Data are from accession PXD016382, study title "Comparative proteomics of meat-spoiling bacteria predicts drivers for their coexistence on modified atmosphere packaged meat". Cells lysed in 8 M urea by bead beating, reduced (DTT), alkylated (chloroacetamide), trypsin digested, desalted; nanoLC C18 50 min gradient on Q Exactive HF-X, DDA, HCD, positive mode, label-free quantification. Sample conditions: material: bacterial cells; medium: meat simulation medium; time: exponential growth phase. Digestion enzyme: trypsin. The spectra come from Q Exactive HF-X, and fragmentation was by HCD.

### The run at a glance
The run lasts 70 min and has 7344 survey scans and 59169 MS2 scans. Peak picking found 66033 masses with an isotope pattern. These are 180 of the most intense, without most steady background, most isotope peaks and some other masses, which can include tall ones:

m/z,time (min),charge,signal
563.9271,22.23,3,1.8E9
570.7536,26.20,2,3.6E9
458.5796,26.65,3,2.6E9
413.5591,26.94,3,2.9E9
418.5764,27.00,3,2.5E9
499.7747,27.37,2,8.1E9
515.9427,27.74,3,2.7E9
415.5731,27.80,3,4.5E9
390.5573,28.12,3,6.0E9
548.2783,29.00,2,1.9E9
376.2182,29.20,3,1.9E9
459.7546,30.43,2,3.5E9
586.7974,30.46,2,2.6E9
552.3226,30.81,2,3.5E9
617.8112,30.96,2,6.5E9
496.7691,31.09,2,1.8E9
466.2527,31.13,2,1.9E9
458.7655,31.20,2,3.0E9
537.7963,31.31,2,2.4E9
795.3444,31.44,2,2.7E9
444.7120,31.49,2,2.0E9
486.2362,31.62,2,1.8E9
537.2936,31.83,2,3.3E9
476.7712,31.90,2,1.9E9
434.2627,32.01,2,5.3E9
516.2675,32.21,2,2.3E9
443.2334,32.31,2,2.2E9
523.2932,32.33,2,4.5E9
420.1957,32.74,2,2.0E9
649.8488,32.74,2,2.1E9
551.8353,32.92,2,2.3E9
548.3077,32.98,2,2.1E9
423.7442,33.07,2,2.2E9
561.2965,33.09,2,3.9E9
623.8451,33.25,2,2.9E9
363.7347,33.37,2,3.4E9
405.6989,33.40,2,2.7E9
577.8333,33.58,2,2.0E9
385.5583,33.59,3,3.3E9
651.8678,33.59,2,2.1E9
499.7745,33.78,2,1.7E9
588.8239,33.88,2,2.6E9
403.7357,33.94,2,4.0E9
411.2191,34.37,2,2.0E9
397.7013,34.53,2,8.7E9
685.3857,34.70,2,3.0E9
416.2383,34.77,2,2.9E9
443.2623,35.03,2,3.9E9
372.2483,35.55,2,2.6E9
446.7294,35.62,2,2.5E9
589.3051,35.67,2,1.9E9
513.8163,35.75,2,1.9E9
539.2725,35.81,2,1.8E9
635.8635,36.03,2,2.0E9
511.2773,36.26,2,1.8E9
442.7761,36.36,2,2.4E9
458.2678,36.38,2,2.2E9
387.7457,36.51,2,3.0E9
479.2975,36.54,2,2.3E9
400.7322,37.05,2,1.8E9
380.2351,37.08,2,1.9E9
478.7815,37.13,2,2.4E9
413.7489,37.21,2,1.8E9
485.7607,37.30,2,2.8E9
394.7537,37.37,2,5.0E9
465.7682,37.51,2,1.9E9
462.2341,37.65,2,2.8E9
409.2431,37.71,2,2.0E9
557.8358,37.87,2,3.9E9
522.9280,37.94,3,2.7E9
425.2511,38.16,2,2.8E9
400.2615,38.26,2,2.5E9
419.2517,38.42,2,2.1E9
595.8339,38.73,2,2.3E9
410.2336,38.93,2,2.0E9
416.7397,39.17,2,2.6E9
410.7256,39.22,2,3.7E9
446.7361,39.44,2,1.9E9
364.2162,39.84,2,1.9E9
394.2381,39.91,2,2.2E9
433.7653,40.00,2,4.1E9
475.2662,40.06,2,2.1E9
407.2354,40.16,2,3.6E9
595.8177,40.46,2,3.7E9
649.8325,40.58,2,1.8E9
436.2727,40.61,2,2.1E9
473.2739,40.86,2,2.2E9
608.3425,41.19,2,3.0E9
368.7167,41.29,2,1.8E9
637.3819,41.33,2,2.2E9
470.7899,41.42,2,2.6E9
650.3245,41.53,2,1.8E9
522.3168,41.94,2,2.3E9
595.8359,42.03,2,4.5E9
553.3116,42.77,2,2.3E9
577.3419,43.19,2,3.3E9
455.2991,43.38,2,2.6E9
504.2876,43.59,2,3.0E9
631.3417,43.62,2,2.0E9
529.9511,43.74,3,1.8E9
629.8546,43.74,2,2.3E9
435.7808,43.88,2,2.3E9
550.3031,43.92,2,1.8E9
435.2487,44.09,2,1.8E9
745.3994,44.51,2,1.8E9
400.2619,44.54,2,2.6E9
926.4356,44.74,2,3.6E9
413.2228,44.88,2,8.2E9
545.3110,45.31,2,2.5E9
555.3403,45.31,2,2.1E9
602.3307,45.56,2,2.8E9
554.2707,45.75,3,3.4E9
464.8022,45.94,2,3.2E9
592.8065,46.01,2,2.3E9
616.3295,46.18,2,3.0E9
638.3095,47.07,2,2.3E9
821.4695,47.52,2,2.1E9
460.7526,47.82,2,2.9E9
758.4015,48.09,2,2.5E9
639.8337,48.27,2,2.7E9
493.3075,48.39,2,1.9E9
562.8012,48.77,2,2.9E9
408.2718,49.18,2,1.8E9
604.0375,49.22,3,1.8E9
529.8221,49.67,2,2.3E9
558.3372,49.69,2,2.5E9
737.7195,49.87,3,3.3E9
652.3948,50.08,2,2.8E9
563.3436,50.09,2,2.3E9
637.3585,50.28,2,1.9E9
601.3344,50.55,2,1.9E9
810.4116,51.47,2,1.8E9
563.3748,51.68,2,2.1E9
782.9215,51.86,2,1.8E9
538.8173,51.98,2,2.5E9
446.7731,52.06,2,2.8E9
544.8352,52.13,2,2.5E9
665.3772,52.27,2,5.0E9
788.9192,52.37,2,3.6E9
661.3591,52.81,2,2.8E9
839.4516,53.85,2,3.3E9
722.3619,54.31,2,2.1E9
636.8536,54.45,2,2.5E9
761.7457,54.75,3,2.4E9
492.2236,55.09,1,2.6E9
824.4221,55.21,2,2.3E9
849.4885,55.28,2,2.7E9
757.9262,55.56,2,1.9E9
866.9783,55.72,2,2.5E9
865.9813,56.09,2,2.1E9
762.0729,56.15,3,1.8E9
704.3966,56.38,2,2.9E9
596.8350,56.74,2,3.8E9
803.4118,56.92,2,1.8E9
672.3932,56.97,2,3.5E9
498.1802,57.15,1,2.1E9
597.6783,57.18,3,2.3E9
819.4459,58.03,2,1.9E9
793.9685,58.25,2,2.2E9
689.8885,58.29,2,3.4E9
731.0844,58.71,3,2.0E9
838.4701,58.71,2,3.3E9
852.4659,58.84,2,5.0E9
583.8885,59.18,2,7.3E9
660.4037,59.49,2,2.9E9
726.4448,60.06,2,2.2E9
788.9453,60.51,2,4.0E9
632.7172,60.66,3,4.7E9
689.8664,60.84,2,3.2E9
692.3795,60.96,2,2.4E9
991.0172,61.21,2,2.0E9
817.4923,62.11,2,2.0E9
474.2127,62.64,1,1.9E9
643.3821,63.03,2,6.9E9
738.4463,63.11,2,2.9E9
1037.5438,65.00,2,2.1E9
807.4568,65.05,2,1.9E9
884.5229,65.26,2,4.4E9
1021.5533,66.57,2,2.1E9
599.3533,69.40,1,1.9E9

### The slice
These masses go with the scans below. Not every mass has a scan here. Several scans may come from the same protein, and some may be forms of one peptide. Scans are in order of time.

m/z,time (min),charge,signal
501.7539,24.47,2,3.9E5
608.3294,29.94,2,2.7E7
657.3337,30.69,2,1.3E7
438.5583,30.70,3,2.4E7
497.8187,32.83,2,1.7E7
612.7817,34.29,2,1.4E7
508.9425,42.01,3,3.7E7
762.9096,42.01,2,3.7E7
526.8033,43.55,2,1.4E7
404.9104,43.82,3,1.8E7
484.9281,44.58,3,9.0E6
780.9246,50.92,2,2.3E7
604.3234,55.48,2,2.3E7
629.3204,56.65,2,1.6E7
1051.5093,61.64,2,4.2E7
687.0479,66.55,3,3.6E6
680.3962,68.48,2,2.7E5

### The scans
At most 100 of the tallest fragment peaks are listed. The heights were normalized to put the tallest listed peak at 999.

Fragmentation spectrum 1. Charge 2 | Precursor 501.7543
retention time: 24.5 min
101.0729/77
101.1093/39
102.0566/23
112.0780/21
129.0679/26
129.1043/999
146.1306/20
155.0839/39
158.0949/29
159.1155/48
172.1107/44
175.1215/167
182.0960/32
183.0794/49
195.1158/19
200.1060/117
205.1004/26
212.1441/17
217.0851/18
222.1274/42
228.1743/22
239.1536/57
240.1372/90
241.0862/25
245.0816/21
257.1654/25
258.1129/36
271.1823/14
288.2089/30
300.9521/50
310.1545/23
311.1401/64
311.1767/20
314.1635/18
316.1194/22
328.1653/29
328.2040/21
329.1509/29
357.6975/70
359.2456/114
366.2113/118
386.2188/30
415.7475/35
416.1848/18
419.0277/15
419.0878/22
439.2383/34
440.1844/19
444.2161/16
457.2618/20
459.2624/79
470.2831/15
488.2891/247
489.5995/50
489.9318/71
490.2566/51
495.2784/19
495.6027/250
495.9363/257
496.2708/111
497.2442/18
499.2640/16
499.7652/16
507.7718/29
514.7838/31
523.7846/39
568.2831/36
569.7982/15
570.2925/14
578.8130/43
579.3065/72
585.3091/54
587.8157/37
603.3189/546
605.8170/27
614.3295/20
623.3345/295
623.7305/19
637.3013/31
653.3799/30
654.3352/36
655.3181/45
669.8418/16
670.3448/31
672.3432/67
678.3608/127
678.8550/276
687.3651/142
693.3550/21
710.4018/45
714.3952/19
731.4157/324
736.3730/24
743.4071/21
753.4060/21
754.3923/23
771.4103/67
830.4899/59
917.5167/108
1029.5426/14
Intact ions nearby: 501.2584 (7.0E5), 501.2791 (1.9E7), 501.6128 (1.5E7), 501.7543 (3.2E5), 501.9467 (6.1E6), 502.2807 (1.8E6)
Hits: no peptide assigned

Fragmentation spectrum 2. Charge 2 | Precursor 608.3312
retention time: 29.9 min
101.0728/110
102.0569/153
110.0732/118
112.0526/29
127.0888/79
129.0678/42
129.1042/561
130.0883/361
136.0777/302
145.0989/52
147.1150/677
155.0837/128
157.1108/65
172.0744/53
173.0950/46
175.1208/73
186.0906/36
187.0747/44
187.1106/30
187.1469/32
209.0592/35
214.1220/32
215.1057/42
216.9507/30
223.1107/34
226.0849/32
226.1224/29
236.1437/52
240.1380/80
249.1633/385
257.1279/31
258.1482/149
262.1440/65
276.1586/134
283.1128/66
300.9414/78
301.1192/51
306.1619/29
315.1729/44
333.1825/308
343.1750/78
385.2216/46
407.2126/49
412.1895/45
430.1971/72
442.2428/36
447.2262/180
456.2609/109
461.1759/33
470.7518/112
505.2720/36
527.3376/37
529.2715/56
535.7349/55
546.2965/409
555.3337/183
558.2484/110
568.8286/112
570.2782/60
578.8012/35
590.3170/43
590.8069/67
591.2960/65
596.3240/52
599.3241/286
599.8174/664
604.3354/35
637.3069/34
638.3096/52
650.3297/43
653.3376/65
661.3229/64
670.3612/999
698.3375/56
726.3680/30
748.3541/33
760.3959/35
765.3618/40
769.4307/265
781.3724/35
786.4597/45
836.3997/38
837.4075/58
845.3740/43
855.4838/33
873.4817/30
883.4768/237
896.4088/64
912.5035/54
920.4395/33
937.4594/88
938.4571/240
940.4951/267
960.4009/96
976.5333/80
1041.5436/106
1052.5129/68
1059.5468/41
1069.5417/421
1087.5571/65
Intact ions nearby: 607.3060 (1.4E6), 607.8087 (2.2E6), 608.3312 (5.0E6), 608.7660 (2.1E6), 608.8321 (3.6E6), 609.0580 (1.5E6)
Hits:
1) RGEIVDVNGEK (prob. 0.99)
Protein: Penicillin-binding transpeptidase domain-containing protein (CNY62_03105, A0A1D2LX13)
Fragment assignments:
102.0569: imm. E
129.1042: y1-H2O
130.0883: y1-NH3
147.1150: y1
172.0744: int. NG
187.0747: int. GE
187.1106: int. VD-CO
214.1220: int. VN
215.1057: int. VD
258.1482: y2-H2O
276.1586: y2
301.1192: int. NGE
315.1729: y3-H2O
333.1825: y3
343.1750: b3
385.2216: b7(2+)
430.1971: y4-NH3
442.2428: b8(2+)
447.2262: y4
456.2609: b4
470.7518: b9(2+)
527.3376: a5
529.2715: y5-NH3
546.2965: y5
555.3337: b5
599.3241: prec-H2O(2+)
599.8174: prec-NH3(2+)
653.3376: b6-NH3
661.3229: y6
670.3612: b6
760.3959: y7
769.4307: b7
855.4838: a8
873.4817: y8
883.4768: b8
912.5035: a9
940.4951: b9
1041.5436: y10-H2O
1052.5129: b10-NH3
1059.5468: y10
1069.5417: b10
Looks chimeric with: AGQDM[Oxidation]QYTMR [z=2] - b2 129.0678, y1 175.1208, b3 257.1279, y2 306.1619, y3 407.2126, y4 570.2782, y5 698.3375, y6 845.3740, y7 960.4009

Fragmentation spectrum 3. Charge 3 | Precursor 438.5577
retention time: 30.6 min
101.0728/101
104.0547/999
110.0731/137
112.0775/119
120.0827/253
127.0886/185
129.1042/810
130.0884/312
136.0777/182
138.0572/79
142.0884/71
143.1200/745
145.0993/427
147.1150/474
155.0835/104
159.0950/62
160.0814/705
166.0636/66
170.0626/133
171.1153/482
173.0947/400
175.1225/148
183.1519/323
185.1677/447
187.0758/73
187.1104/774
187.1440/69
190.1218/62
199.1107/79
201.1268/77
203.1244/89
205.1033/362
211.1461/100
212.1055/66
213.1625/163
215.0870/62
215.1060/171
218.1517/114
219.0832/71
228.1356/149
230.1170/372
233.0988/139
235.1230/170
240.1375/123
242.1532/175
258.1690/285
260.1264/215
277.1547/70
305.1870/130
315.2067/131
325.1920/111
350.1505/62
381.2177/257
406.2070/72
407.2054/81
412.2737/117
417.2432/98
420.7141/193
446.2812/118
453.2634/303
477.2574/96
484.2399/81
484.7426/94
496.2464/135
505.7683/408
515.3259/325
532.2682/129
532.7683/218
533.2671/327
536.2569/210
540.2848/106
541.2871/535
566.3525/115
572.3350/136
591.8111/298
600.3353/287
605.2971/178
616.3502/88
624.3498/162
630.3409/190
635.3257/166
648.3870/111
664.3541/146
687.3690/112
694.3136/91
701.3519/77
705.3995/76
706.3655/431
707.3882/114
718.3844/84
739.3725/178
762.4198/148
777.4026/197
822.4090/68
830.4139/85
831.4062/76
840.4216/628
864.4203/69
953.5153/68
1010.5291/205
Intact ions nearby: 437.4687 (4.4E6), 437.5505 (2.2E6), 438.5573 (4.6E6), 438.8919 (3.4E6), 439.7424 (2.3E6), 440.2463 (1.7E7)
Hits:
1) MTAGITDKDYAK (prob. 0.99)
Protein: Penicillin-binding transpeptidase domain-containing protein (CNY62_03105, A0A1D2LX13)
Fragment assignments:
104.0547: imm. M
129.1042: y1-H2O
130.0884: y1-NH3
136.0777: imm. Y
147.1150: y1
201.1268: y2-NH3
205.1033: a2
212.1055: int. TAG-H2O
215.0870: b2-H2O
218.1517: y2
230.1170: int. TAG
233.0988: b2
381.2177: y3
420.7141: y7(2+)
477.2574: y8(2+)
496.2464: y4
505.7683: y9(2+)
532.7683: y10-NH3(2+)
541.2871: y10(2+)
591.8111: y11(2+)
624.3498: y5
739.3725: y6
822.4090: y7-H2O
840.4216: y7
953.5153: y8
1010.5291: y9
Looks chimeric with: VAAVEMTR [z=2] - b2 171.1153, y1 175.1225, b3 242.1532, y4 536.2569, y5 635.3257, y6 706.3655, y7 777.4026

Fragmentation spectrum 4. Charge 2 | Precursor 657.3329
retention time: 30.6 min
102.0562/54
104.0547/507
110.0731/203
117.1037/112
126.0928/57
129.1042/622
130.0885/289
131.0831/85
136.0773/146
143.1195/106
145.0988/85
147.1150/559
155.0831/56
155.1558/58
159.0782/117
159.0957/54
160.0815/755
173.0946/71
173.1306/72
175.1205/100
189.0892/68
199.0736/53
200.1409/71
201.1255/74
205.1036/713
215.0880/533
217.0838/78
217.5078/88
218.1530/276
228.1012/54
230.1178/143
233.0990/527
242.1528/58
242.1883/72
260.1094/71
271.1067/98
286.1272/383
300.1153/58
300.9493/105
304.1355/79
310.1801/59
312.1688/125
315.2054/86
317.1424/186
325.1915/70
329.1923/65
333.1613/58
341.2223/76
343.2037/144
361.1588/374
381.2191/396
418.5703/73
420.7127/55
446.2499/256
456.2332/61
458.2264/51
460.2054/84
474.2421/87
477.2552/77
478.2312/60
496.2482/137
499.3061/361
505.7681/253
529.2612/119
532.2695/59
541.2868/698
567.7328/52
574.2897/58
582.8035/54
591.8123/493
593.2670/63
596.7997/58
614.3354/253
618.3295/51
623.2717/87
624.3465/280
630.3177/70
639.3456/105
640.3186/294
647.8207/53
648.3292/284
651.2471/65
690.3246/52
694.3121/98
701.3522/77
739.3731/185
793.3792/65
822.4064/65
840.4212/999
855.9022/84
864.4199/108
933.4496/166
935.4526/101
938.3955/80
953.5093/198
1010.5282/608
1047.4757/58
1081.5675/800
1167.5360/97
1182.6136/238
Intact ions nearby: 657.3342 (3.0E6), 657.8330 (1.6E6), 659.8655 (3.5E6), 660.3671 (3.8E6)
Same neutral mass as scan 3, in a different charge state and at about the same time. The peaks in common include that scan's y7, y7(2+), y8, y8(2+), y9, y9(2+), y10(2+) and y11(2+).
Hits:
1) MTAGITDKDYAK (prob. 0.99)
Protein: Penicillin-binding transpeptidase domain-containing protein (CNY62_03105, A0A1D2LX13)
Fragment assignments:
104.0547: imm. M
129.1042: y1-H2O
130.0885: y1-NH3
136.0773: imm. Y
145.0988: int. TA-CO
147.1150: y1
155.0831: int. TA-H2O
173.0946: int. TA
189.0892: int. TD-CO
199.0736: int. TD-H2O
200.1409: y2-H2O
201.1255: y2-NH3
205.1036: a2
215.0880: b2-H2O
217.0838: int. TD
218.1530: y2
230.1178: int. TAG
233.0990: b2
242.1528: int. AGI
286.1272: b3-H2O
304.1355: b3
333.1613: a4
343.2037: int. TAGI
361.1588: b4
381.2191: y3
420.7127: y7(2+)
446.2499: a5
456.2332: b5-H2O
458.2264: b9-H2O(2+)
474.2421: b5
477.2552: y8(2+)
478.2312: y4-H2O
496.2482: y4
505.7681: y9(2+)
541.2868: y10(2+)
582.8035: y11-H2O(2+)
591.8123: y11(2+)
624.3465: y5
648.3292: prec-H2O(2+)
690.3246: b7
739.3731: y6
822.4064: y7-H2O
840.4212: y7
933.4496: b9
953.5093: y8
1010.5282: y9
1081.5675: y10
1182.6136: y11

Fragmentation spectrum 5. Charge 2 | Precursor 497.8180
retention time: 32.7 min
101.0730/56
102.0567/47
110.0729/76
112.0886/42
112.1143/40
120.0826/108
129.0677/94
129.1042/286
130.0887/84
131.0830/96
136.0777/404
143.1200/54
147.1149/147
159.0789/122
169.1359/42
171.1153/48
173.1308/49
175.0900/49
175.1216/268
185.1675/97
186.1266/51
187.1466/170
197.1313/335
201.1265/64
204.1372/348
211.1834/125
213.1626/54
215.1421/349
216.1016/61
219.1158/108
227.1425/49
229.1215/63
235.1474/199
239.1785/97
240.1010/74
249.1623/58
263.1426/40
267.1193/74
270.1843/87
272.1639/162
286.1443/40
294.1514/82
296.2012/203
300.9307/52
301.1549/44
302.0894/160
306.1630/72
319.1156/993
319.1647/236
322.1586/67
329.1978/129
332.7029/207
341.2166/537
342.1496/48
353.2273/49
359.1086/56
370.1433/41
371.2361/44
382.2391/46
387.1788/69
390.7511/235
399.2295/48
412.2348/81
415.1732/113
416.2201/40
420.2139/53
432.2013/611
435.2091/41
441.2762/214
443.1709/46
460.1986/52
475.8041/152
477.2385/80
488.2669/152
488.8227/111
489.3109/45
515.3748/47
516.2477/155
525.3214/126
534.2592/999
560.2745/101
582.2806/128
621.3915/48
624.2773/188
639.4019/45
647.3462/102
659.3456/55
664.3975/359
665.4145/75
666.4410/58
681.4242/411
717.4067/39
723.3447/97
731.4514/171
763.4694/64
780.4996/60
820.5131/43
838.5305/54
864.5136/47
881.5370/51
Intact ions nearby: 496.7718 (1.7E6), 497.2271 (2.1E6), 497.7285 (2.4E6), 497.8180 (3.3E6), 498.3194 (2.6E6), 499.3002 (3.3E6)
Hits:
1) ITVPVRPGR (prob. 0.99)
Protein: HPr kinase/phosphorylase (hprK, A0A1D2K0T4)
Fragment assignments:
112.0886: imm. R-NH3
175.1216: y1
187.1466: a2
197.1313: b2-H2O
215.1421: b2
296.2012: b3-H2O
329.1978: y3
332.7029: y6-NH3(2+)
341.2166: y6(2+)
382.2391: y7-NH3(2+)
390.7511: y7(2+)
441.2762: y8(2+)
664.3975: y6-NH3
666.4410: b6
681.4242: y6
763.4694: y7-NH3
780.4996: y7
820.5131: b8
864.5136: y8-NH3
881.5370: y8

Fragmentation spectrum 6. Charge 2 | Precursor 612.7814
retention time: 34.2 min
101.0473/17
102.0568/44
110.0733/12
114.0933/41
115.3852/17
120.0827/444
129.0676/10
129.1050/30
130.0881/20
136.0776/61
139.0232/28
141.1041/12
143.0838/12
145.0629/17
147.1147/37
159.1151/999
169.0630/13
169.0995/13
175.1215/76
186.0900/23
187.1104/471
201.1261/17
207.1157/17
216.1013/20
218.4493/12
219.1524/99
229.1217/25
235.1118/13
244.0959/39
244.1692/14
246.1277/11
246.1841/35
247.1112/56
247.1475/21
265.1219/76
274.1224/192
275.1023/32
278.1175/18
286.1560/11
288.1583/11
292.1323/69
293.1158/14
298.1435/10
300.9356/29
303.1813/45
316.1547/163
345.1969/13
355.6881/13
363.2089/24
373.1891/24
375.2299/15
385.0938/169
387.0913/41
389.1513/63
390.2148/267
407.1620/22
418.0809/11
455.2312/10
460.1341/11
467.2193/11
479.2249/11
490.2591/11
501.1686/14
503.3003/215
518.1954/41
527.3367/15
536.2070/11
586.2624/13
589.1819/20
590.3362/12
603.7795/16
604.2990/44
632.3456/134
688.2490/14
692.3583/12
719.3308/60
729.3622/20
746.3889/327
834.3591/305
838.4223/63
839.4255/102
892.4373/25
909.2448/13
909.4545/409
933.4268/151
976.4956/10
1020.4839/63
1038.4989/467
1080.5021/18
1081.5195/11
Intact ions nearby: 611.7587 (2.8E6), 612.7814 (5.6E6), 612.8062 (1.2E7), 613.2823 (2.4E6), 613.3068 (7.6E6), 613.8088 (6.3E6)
Hits:
1) GSFVDDNDEVK (prob. 0.99)
Protein: Penicillin-binding transpeptidase domain-containing protein (CNY62_03105, A0A1D2LX13)
Fragment assignments:
102.0568: imm. E
120.0827: imm. F
129.1050: y1-H2O
130.0881: y1-NH3
145.0629: b2
147.1147: y1
246.1841: y2
274.1224: b3-H2O
292.1323: b3
373.1891: b4-H2O
375.2299: y3
460.1341: int. DDND
467.2193: y8(2+)
490.2591: y4
603.7795: prec-H2O(2+)
604.2990: y5
719.3308: y6
834.3591: y7
933.4268: y8
1080.5021: y9
Looks chimeric with: SVEYNELSQR [z=2] - y1 175.1215, b2 187.1104, y2 303.1813, b3 316.1547, y3 390.2148, y4 503.3003, y5 632.3456, y6 746.3889, y7 909.4545, y8 1038.4989

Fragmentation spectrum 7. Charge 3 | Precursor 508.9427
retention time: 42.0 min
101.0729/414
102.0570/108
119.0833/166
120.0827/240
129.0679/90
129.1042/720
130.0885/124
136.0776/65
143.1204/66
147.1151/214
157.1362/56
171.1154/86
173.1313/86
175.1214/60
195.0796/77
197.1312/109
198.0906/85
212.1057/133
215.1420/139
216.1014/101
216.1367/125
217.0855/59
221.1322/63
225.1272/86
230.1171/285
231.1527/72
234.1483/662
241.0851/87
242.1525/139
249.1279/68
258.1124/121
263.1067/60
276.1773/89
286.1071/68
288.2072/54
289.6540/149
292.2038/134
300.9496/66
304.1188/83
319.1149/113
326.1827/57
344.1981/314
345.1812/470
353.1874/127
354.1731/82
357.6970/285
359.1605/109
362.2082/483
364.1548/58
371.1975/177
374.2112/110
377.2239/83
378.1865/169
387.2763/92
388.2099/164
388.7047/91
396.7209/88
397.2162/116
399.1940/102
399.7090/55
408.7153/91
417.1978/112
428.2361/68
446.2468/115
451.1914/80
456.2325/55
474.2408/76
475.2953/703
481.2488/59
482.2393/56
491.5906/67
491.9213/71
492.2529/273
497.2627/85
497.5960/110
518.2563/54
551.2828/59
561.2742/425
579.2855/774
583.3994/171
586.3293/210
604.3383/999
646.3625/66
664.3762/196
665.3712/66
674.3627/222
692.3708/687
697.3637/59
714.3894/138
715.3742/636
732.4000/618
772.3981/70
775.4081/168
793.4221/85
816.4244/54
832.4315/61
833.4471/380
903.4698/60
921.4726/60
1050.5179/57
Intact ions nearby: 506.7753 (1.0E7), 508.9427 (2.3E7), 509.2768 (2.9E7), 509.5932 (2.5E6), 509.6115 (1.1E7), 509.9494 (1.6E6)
Hits:
1) KFTDSLTQEIQSK (prob. 0.99)
Protein: HPr kinase/phosphorylase (hprK, A0A1D2K0T4)
Fragment assignments:
101.0729: imm. Q
102.0570: imm. E
120.0827: imm. F
129.1042: y1-H2O
130.0885: y1-NH3
147.1151: y1
197.1312: int. LT-H2O
198.0906: int. QS-H2O
212.1057: int. TQ-H2O
215.1420: int. LT
216.1014: int. QS
216.1367: y2-H2O
217.0855: int. TD
221.1322: int. FT-CO
230.1171: int. TQ
234.1483: y2
242.1525: int. IQ
249.1279: int. FT
258.1124: int. QE
276.1773: b2
286.1071: int. TDS-H2O
304.1188: int. TDS
344.1981: y3-H2O
345.1812: y3-NH3
353.1874: int. QEI-H2O
357.6970: y6-H2O(2+)
359.1605: int. TQE
362.2082: y3
364.1548: int. FTD
371.1975: int. QEI
377.2239: b3
388.2099: b7-H2O(2+)
388.7047: b7-NH3(2+)
397.2162: b7(2+)
408.7153: y7-NH3(2+)
451.1914: int. FTDS
474.2408: b4-H2O
475.2953: y4
492.2529: b4
561.2742: b5-H2O
579.2855: b5
586.3293: y5-H2O
604.3383: y5
664.3762: a6
674.3627: b6-H2O
692.3708: b6
714.3894: y6-H2O
715.3742: y6-NH3
732.4000: y6
775.4081: b7-H2O
793.4221: b7
816.4244: y7-NH3
833.4471: y7
903.4698: b8-H2O
921.4726: b8
1050.5179: b9

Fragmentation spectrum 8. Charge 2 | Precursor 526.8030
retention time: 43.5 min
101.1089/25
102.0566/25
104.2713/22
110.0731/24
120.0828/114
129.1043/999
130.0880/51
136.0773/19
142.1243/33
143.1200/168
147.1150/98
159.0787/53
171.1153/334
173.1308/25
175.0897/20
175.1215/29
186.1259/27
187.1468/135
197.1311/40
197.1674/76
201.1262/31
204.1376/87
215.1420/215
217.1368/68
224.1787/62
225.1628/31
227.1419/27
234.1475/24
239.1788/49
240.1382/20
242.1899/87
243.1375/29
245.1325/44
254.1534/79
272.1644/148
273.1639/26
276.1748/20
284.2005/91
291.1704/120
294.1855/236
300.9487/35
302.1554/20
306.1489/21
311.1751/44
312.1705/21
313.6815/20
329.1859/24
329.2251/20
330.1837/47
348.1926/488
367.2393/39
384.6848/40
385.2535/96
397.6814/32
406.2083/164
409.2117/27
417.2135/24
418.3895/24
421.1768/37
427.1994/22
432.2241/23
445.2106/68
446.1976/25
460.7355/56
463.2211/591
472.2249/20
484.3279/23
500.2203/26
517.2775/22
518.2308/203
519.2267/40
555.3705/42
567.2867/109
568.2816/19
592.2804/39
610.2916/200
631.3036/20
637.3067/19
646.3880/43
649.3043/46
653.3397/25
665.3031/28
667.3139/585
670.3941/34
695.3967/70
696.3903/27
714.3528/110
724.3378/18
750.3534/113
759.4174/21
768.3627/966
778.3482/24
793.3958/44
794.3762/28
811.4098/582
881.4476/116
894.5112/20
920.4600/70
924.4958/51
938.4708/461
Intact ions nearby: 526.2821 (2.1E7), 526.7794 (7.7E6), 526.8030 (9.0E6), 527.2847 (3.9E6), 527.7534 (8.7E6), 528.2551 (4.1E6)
Hits:
1) KLPFGTDFK (prob. 0.90)
Protein: Penicillin-binding transpeptidase domain-containing protein (CNY62_03105, A0A1D2LX13)
Fragment assignments:
101.1089: a1
120.0828: imm. F
129.1043: y1-H2O
130.0880: y1-NH3
147.1150: y1
224.1787: b2-H2O
225.1628: b2-NH3
242.1899: b2
276.1748: y2-H2O
294.1855: y2
406.2083: y7(2+)
409.2117: y3
567.2867: y5
714.3528: y6
759.4174: b7
793.3958: y7-H2O
794.3762: y7-NH3
811.4098: y7
924.4958: y8

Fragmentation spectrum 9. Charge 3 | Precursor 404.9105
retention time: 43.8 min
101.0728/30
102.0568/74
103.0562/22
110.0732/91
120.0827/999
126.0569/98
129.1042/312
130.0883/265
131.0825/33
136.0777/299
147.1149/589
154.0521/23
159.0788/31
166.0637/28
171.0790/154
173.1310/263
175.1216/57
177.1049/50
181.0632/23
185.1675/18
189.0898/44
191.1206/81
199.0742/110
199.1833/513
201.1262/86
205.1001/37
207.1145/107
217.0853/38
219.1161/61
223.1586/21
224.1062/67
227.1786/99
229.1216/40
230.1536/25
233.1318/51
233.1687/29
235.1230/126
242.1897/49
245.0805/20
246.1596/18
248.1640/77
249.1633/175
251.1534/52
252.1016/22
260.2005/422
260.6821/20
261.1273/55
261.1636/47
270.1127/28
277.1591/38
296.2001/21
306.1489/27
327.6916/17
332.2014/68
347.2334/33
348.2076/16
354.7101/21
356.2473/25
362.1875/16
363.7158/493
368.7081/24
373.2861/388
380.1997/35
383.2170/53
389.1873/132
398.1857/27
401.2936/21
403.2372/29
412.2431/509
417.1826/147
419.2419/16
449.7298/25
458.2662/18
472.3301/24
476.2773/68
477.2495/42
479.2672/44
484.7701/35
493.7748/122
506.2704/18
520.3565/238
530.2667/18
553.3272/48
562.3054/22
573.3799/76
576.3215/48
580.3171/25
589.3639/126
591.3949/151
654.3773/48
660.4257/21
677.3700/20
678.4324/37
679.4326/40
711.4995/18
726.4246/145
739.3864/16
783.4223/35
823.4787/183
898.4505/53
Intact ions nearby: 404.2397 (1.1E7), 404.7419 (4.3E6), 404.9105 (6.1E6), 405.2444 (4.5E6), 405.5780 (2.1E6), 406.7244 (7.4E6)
Hits:
1) LIYPHLEVTK (prob. 0.99)
Protein: Penicillin-binding transpeptidase domain-containing protein (CNY62_03105, A0A1D2LX13)
Fragment assignments:
102.0568: imm. E
110.0732: imm. H
129.1042: y1-H2O
130.0883: y1-NH3
136.0777: imm. Y
147.1149: y1
199.1833: a2
227.1786: b2
230.1536: y2-H2O
248.1640: y2
347.2334: y3
348.2076: int. PHL
354.7101: y6-H2O(2+)
362.1875: int. HLE-H2O
363.7158: y6(2+)
380.1997: int. HLE
398.1857: int. YPH
403.2372: y7-H2O(2+)
412.2431: y7(2+)
458.2662: y4-H2O
476.2773: y4
477.2495: int. PHLE
479.2672: int. HLEV
484.7701: y8-H2O(2+)
493.7748: y8(2+)
576.3215: int. PHLEV
589.3639: y5
677.3700: int. PHLEVT
726.4246: y6
823.4787: y7

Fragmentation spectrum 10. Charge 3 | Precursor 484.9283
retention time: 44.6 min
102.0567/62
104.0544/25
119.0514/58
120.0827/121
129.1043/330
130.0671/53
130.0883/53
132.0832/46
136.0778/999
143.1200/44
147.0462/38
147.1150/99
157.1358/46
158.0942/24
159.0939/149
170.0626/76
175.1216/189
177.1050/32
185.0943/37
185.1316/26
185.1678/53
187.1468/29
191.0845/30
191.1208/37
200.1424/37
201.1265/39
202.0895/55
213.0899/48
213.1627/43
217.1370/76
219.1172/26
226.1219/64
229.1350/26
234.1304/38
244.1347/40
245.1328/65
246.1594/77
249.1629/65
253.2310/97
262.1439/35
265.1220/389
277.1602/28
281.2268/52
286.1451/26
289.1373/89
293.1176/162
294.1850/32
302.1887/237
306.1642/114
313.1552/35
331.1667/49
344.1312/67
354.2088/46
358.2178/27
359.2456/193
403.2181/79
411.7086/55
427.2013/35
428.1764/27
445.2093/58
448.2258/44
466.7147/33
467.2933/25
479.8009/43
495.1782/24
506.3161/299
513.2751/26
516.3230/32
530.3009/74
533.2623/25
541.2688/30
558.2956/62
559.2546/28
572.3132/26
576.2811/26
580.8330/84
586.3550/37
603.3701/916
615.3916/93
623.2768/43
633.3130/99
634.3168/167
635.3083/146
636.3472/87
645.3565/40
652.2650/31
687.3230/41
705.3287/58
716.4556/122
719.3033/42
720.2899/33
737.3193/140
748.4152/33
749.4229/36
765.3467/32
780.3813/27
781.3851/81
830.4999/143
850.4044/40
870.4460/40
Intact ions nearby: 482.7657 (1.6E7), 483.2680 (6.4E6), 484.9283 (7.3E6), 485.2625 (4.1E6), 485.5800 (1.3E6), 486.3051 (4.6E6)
Hits:
1) YESDKNLPFLAR (prob. 0.99)
Protein: Penicillin-binding transpeptidase domain-containing protein (CNY62_03105, A0A1D2LX13)
Fragment assignments:
102.0567: imm. E
120.0827: imm. F
136.0778: imm. Y
157.1358: int. LA-CO
158.0942: y1-NH3
175.1216: y1
185.1316: int. LA
217.1370: int. PF-CO
229.1350: y2-NH3
244.1347: int. DK
245.1328: int. PF
246.1594: y2
265.1220: a2
293.1176: b2
302.1887: y5(2+)
313.1552: int. SDK-H2O
331.1667: int. SDK
358.2178: int. LPF
359.2456: y3
445.2093: int. SDKN
479.8009: y8(2+)
495.1782: b4
506.3161: y4
580.8330: y10(2+)
603.3701: y5
623.2768: b5
636.3472: y11-H2O(2+)
645.3565: y11(2+)
716.4556: y6
719.3033: b6-H2O
720.2899: b6-NH3
737.3193: b6
830.4999: y7
850.4044: b7

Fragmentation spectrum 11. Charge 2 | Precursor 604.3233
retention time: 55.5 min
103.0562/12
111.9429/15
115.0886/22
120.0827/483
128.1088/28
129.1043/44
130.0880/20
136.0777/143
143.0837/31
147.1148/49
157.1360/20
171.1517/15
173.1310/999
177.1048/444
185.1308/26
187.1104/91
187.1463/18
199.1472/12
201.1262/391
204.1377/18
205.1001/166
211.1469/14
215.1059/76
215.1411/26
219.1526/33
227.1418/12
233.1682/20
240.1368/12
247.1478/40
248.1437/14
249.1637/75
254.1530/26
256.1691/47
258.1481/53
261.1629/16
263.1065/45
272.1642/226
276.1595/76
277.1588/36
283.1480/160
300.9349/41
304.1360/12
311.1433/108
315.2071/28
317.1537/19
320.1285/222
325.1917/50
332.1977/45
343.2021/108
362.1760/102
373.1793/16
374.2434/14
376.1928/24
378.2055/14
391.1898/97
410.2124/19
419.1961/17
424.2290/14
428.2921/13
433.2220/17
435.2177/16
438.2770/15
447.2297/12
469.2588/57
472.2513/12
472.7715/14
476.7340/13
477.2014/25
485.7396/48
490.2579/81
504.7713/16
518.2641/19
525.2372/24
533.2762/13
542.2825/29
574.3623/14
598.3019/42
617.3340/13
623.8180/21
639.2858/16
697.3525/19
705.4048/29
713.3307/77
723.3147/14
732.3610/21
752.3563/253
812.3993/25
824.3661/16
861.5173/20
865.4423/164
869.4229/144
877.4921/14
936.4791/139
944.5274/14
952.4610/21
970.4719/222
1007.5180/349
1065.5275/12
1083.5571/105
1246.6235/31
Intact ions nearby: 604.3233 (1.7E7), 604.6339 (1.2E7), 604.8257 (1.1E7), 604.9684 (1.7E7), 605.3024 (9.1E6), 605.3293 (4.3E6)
Hits:
1) SIAALFDVDEK (prob. 0.99)
Protein: Penicillin-binding transpeptidase domain-containing protein (CNY62_03105, A0A1D2LX13)
Fragment assignments:
115.0886: int. AA-CO
120.0827: imm. F
129.1043: y1-H2O
130.0880: y1-NH3
143.0837: int. AA
147.1148: y1
157.1360: int. IA-CO
173.1310: a2
185.1308: int. IA
187.1104: int. DV-CO
201.1262: b2
215.1059: int. DV
233.1682: int. LF-CO
254.1530: b3-H2O
256.1691: int. IAA
258.1481: y2-H2O
261.1629: int. LF
263.1065: int. FD
272.1642: b3
276.1595: y2
315.2071: a4
325.1917: b4-H2O
343.2021: b4
362.1760: int. FDV
373.1793: y3-H2O
376.1928: int. LFD
391.1898: y3
433.2220: y7(2+)
438.2770: b5-H2O
447.2297: int. ALFD
472.2513: y4-H2O
477.2014: int. FDVD
490.2579: y4
752.3563: y6
865.4423: y7
936.4791: y8
1007.5180: y9
Looks chimeric with: GFDVFYLTGVDEHGQK [z=3] - b2 205.1001, b3 320.1285, y3 332.1977, b4 419.1961, y4 469.2588, y5 598.3019, y6 713.3307, y7 812.3993, y8 869.4229, y9 970.4719, y10 1083.5571, y11 1246.6235

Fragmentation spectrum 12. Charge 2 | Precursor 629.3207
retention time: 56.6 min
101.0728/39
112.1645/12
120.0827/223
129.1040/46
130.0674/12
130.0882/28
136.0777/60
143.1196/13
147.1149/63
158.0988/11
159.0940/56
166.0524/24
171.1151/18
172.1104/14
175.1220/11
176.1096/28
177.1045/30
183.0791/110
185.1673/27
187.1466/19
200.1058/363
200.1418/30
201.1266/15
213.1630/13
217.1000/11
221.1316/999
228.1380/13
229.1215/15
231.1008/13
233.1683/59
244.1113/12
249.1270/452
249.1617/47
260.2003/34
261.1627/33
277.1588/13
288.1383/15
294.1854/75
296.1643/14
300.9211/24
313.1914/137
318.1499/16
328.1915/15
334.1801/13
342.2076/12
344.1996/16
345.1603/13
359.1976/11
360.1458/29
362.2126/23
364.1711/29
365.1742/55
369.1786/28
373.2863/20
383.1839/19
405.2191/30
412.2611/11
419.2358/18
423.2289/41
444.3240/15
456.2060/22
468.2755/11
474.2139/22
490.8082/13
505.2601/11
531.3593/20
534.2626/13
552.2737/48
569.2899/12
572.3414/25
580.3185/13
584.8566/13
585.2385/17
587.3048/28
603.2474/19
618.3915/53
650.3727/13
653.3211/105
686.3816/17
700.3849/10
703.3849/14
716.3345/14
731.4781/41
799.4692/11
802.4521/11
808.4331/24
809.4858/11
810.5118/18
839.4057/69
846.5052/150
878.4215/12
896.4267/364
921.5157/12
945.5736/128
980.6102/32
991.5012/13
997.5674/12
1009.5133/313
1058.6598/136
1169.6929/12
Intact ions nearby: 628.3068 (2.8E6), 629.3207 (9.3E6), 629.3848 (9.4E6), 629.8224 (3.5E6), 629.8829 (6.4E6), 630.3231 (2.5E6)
Hits:
1) TFLGWTEEFK (prob. 0.99)
Protein: Penicillin-binding transpeptidase domain-containing protein (CNY62_03105, A0A1D2LX13)
Fragment assignments:
120.0827: imm. F
129.1040: y1-H2O
130.0882: y1-NH3
143.1196: int. LG-CO
147.1149: y1
159.0940: imm. W
171.1151: int. LG
221.1316: a2
231.1008: int. TE
233.1683: int. FL-CO
244.1113: int. GW
249.1270: b2
261.1627: int. FL
277.1588: y2-NH3
288.1383: int. WT
294.1854: y2
344.1996: b3-H2O
345.1603: int. GWT
360.1458: int. TEE
362.2126: b3
405.2191: y3-H2O
419.2358: b4
423.2289: y3
505.2601: y8(2+)
534.2626: y4-H2O
552.2737: y4
587.3048: b5-H2O
653.3211: y5
839.4057: y6
878.4215: y7-H2O
896.4267: y7
991.5012: y8-H2O
1009.5133: y8
Looks chimeric with: AQLVDISSALLK [z=2] - b2 200.1058, y2 260.2003, b3 313.1914, y3 373.2863, b4 412.2611, y4 444.3240, y5 531.3593, y6 618.3915, y7 731.4781, y8 846.5052, y9 945.5736, y10 1058.6598

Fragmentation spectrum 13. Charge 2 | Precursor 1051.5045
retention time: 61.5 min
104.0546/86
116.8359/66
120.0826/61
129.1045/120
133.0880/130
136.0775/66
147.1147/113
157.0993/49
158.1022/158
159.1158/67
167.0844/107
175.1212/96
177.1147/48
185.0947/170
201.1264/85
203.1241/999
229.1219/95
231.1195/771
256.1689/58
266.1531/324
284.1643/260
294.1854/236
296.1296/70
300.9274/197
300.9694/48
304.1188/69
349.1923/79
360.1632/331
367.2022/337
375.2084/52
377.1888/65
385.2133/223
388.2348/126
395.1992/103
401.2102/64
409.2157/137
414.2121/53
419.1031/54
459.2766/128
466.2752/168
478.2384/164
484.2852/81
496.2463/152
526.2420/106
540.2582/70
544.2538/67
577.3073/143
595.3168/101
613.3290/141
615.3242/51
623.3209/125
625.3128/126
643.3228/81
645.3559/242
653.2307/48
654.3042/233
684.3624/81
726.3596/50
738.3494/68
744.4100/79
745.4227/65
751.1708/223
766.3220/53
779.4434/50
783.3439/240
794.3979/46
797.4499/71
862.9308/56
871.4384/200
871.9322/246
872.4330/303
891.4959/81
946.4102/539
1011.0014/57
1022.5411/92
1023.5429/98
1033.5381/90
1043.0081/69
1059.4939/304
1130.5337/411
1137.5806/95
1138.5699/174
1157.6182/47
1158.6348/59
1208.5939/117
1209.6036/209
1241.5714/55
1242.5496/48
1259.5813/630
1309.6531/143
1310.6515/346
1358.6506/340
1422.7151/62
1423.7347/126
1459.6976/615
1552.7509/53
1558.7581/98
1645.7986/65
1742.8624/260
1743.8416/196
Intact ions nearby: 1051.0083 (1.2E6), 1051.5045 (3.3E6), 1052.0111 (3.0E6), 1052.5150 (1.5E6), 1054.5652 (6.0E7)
Hits:
1) MVEPSVTVEALYENMDFK (prob. 0.90)
Protein: HPr kinase/phosphorylase (hprK, A0A1D2K0T4)
Fragment assignments:
104.0546: imm. M
120.0826: imm. F
129.1045: y1-H2O
136.0775: imm. Y
147.1147: y1
157.0993: int. PS-CO
167.0844: int. PS-H2O
185.0947: int. PS
201.1264: int. VT
203.1241: a2
229.1219: int. VE
231.1195: b2
266.1531: int. PSV-H2O
284.1643: int. PSV
294.1854: y2
360.1632: b3
385.2133: int. PSVT
401.2102: int. TVEA
409.2157: y3
484.2852: int. PSVTV
526.2420: b5-H2O
540.2582: y4
544.2538: b5
613.3290: int. PSVTVE
615.3242: a6
625.3128: b6-H2O
643.3228: b6
654.3042: y5
726.3596: b7-H2O
766.3220: y6-NH3
783.3439: y6
862.9308: y15-H2O(2+)
871.9322: y15(2+)
872.4330: y15(2+) iso1
946.4102: y7
1043.0081: prec-NH3(2+)
1059.4939: y8
1130.5337: y9
1241.5714: y10-H2O
1242.5496: y10-NH3
1259.5813: y10
1358.6506: y11
1459.6976: y12
1558.7581: y13
1645.7986: y14
1742.8624: y15

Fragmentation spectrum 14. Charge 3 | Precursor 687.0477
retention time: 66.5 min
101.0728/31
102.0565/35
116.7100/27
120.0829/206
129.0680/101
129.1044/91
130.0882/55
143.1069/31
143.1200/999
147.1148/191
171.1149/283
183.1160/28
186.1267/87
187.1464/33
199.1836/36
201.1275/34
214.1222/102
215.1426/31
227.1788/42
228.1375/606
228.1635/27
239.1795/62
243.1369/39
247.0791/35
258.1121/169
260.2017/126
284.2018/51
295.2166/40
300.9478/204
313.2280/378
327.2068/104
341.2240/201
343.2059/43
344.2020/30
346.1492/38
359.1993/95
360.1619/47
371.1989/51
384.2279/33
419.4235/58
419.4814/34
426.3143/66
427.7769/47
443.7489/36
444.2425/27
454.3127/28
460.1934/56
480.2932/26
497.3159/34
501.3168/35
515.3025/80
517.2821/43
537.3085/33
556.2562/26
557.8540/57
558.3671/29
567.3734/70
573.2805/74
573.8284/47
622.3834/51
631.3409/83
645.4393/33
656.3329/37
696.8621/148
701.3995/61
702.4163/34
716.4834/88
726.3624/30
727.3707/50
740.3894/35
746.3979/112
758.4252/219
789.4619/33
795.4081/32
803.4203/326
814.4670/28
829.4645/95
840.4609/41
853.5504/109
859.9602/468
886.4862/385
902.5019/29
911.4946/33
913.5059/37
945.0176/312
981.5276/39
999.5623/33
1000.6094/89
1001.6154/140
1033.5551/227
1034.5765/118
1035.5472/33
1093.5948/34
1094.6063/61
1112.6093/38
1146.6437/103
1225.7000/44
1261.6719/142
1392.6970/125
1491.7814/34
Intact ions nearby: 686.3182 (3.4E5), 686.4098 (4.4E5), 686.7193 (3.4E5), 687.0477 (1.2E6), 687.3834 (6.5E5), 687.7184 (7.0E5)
Hits:
1) GLGIINVMDLFGAGSVRPDK (prob. 0.99)
Protein: HPr kinase/phosphorylase (hprK, A0A1D2K0T4)
Fragment assignments:
101.0728: int. GA-CO
120.0829: imm. F
129.0680: int. GA
129.1044: y1-H2O
130.0882: y1-NH3
143.1200: a2
147.1148: y1
171.1149: b2
186.1267: int. NV-CO
199.1836: int. II-CO
214.1222: int. NV
227.1788: int. II
228.1375: b3
247.0791: int. MD
284.2018: int. LGI
313.2280: a4
327.2068: int. INV
341.2240: b4
346.1492: int. VMD
359.1993: y3
360.1619: int. MDL
371.1989: y7-NH3(2+)
426.3143: a5
443.7489: y9(2+)
454.3127: b5
460.1934: int. NVMD
515.3025: y4
517.2821: y10(2+)
573.8284: y11(2+)
631.3409: y12(2+)
696.8621: y13(2+)
701.3995: y6
746.3979: y14(2+)
758.4252: y7
803.4203: y15(2+)
829.4645: y8
859.9602: y16(2+)
886.4862: y9
913.5059: b9
945.0176: y18(2+)
1033.5551: y10
1146.6437: y11
1261.6719: y12
1392.6970: y13
1491.7814: y14

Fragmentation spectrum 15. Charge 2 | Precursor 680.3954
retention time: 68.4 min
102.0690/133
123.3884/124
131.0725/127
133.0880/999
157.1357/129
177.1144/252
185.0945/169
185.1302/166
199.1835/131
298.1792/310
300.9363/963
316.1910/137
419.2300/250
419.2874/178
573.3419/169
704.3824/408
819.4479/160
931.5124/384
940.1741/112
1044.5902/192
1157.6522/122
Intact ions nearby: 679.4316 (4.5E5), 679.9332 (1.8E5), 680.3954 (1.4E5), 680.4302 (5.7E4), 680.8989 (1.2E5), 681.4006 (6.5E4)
Hits:
1) TTLLNIMGLLDR (prob. 0.90)
Protein: Bacteriocin ABC transporter ATP-binding protein (CNY62_11540, A0A1D2LIS0)
Fragment assignments:
185.0945: b2-H2O
298.1792: b3-H2O
316.1910: b3
573.3419: y5
704.3824: y6
931.5124: y8
1044.5902: y9

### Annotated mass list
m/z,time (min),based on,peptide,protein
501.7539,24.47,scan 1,unassigned,-
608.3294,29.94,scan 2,RGEIVDVNGEK,Penicillin-binding transpeptidase domain-containing protein (A0A1D2LX13)
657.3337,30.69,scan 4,MTAGITDKDYAK,Penicillin-binding transpeptidase domain-containing protein (A0A1D2LX13)
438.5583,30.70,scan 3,MTAGITDKDYAK,Penicillin-binding transpeptidase domain-containing protein (A0A1D2LX13)
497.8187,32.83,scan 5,ITVPVRPGR,hprK
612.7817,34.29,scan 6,GSFVDDNDEVK,Penicillin-binding transpeptidase domain-containing protein (A0A1D2LX13)
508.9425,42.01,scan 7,KFTDSLTQEIQSK,hprK
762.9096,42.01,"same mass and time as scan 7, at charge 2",KFTDSLTQEIQSK,hprK
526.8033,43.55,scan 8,KLPFGTDFK,Penicillin-binding transpeptidase domain-containing protein (A0A1D2LX13)
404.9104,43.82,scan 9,LIYPHLEVTK,Penicillin-binding transpeptidase domain-containing protein (A0A1D2LX13)
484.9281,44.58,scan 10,YESDKNLPFLAR,Penicillin-binding transpeptidase domain-containing protein (A0A1D2LX13)
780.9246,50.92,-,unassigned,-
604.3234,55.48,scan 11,SIAALFDVDEK,Penicillin-binding transpeptidase domain-containing protein (A0A1D2LX13)
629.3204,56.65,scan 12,TFLGWTEEFK,Penicillin-binding transpeptidase domain-containing protein (A0A1D2LX13)
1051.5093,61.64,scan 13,MVEPSVTVEALYENMDFK,hprK
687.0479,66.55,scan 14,GLGIINVMDLFGAGSVRPDK,hprK
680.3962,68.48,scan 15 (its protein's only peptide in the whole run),TTLLNIMGLLDR,Bacteriocin ABC transporter ATP-binding protein (A0A1D2LIS0) (rests on one peptide)

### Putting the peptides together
- Scans 2, 3, 4, 6, 8, 9, 10, 11 and 12: 8 peptides of Penicillin-binding transpeptidase domain-containing protein (CNY62_03105, A0A1D2LX13). These scans cover residues 121-130, 133-143, 170-180, 209-219, 389-412, 502-510 and 561-570 of its 679 residues.
- Scans 5, 7, 13 and 14: 4 peptides of HPr kinase/phosphorylase (hprK, A0A1D2K0T4). These scans cover residues 1-18, 207-226, 263-271 and 296-308 of its 312 residues.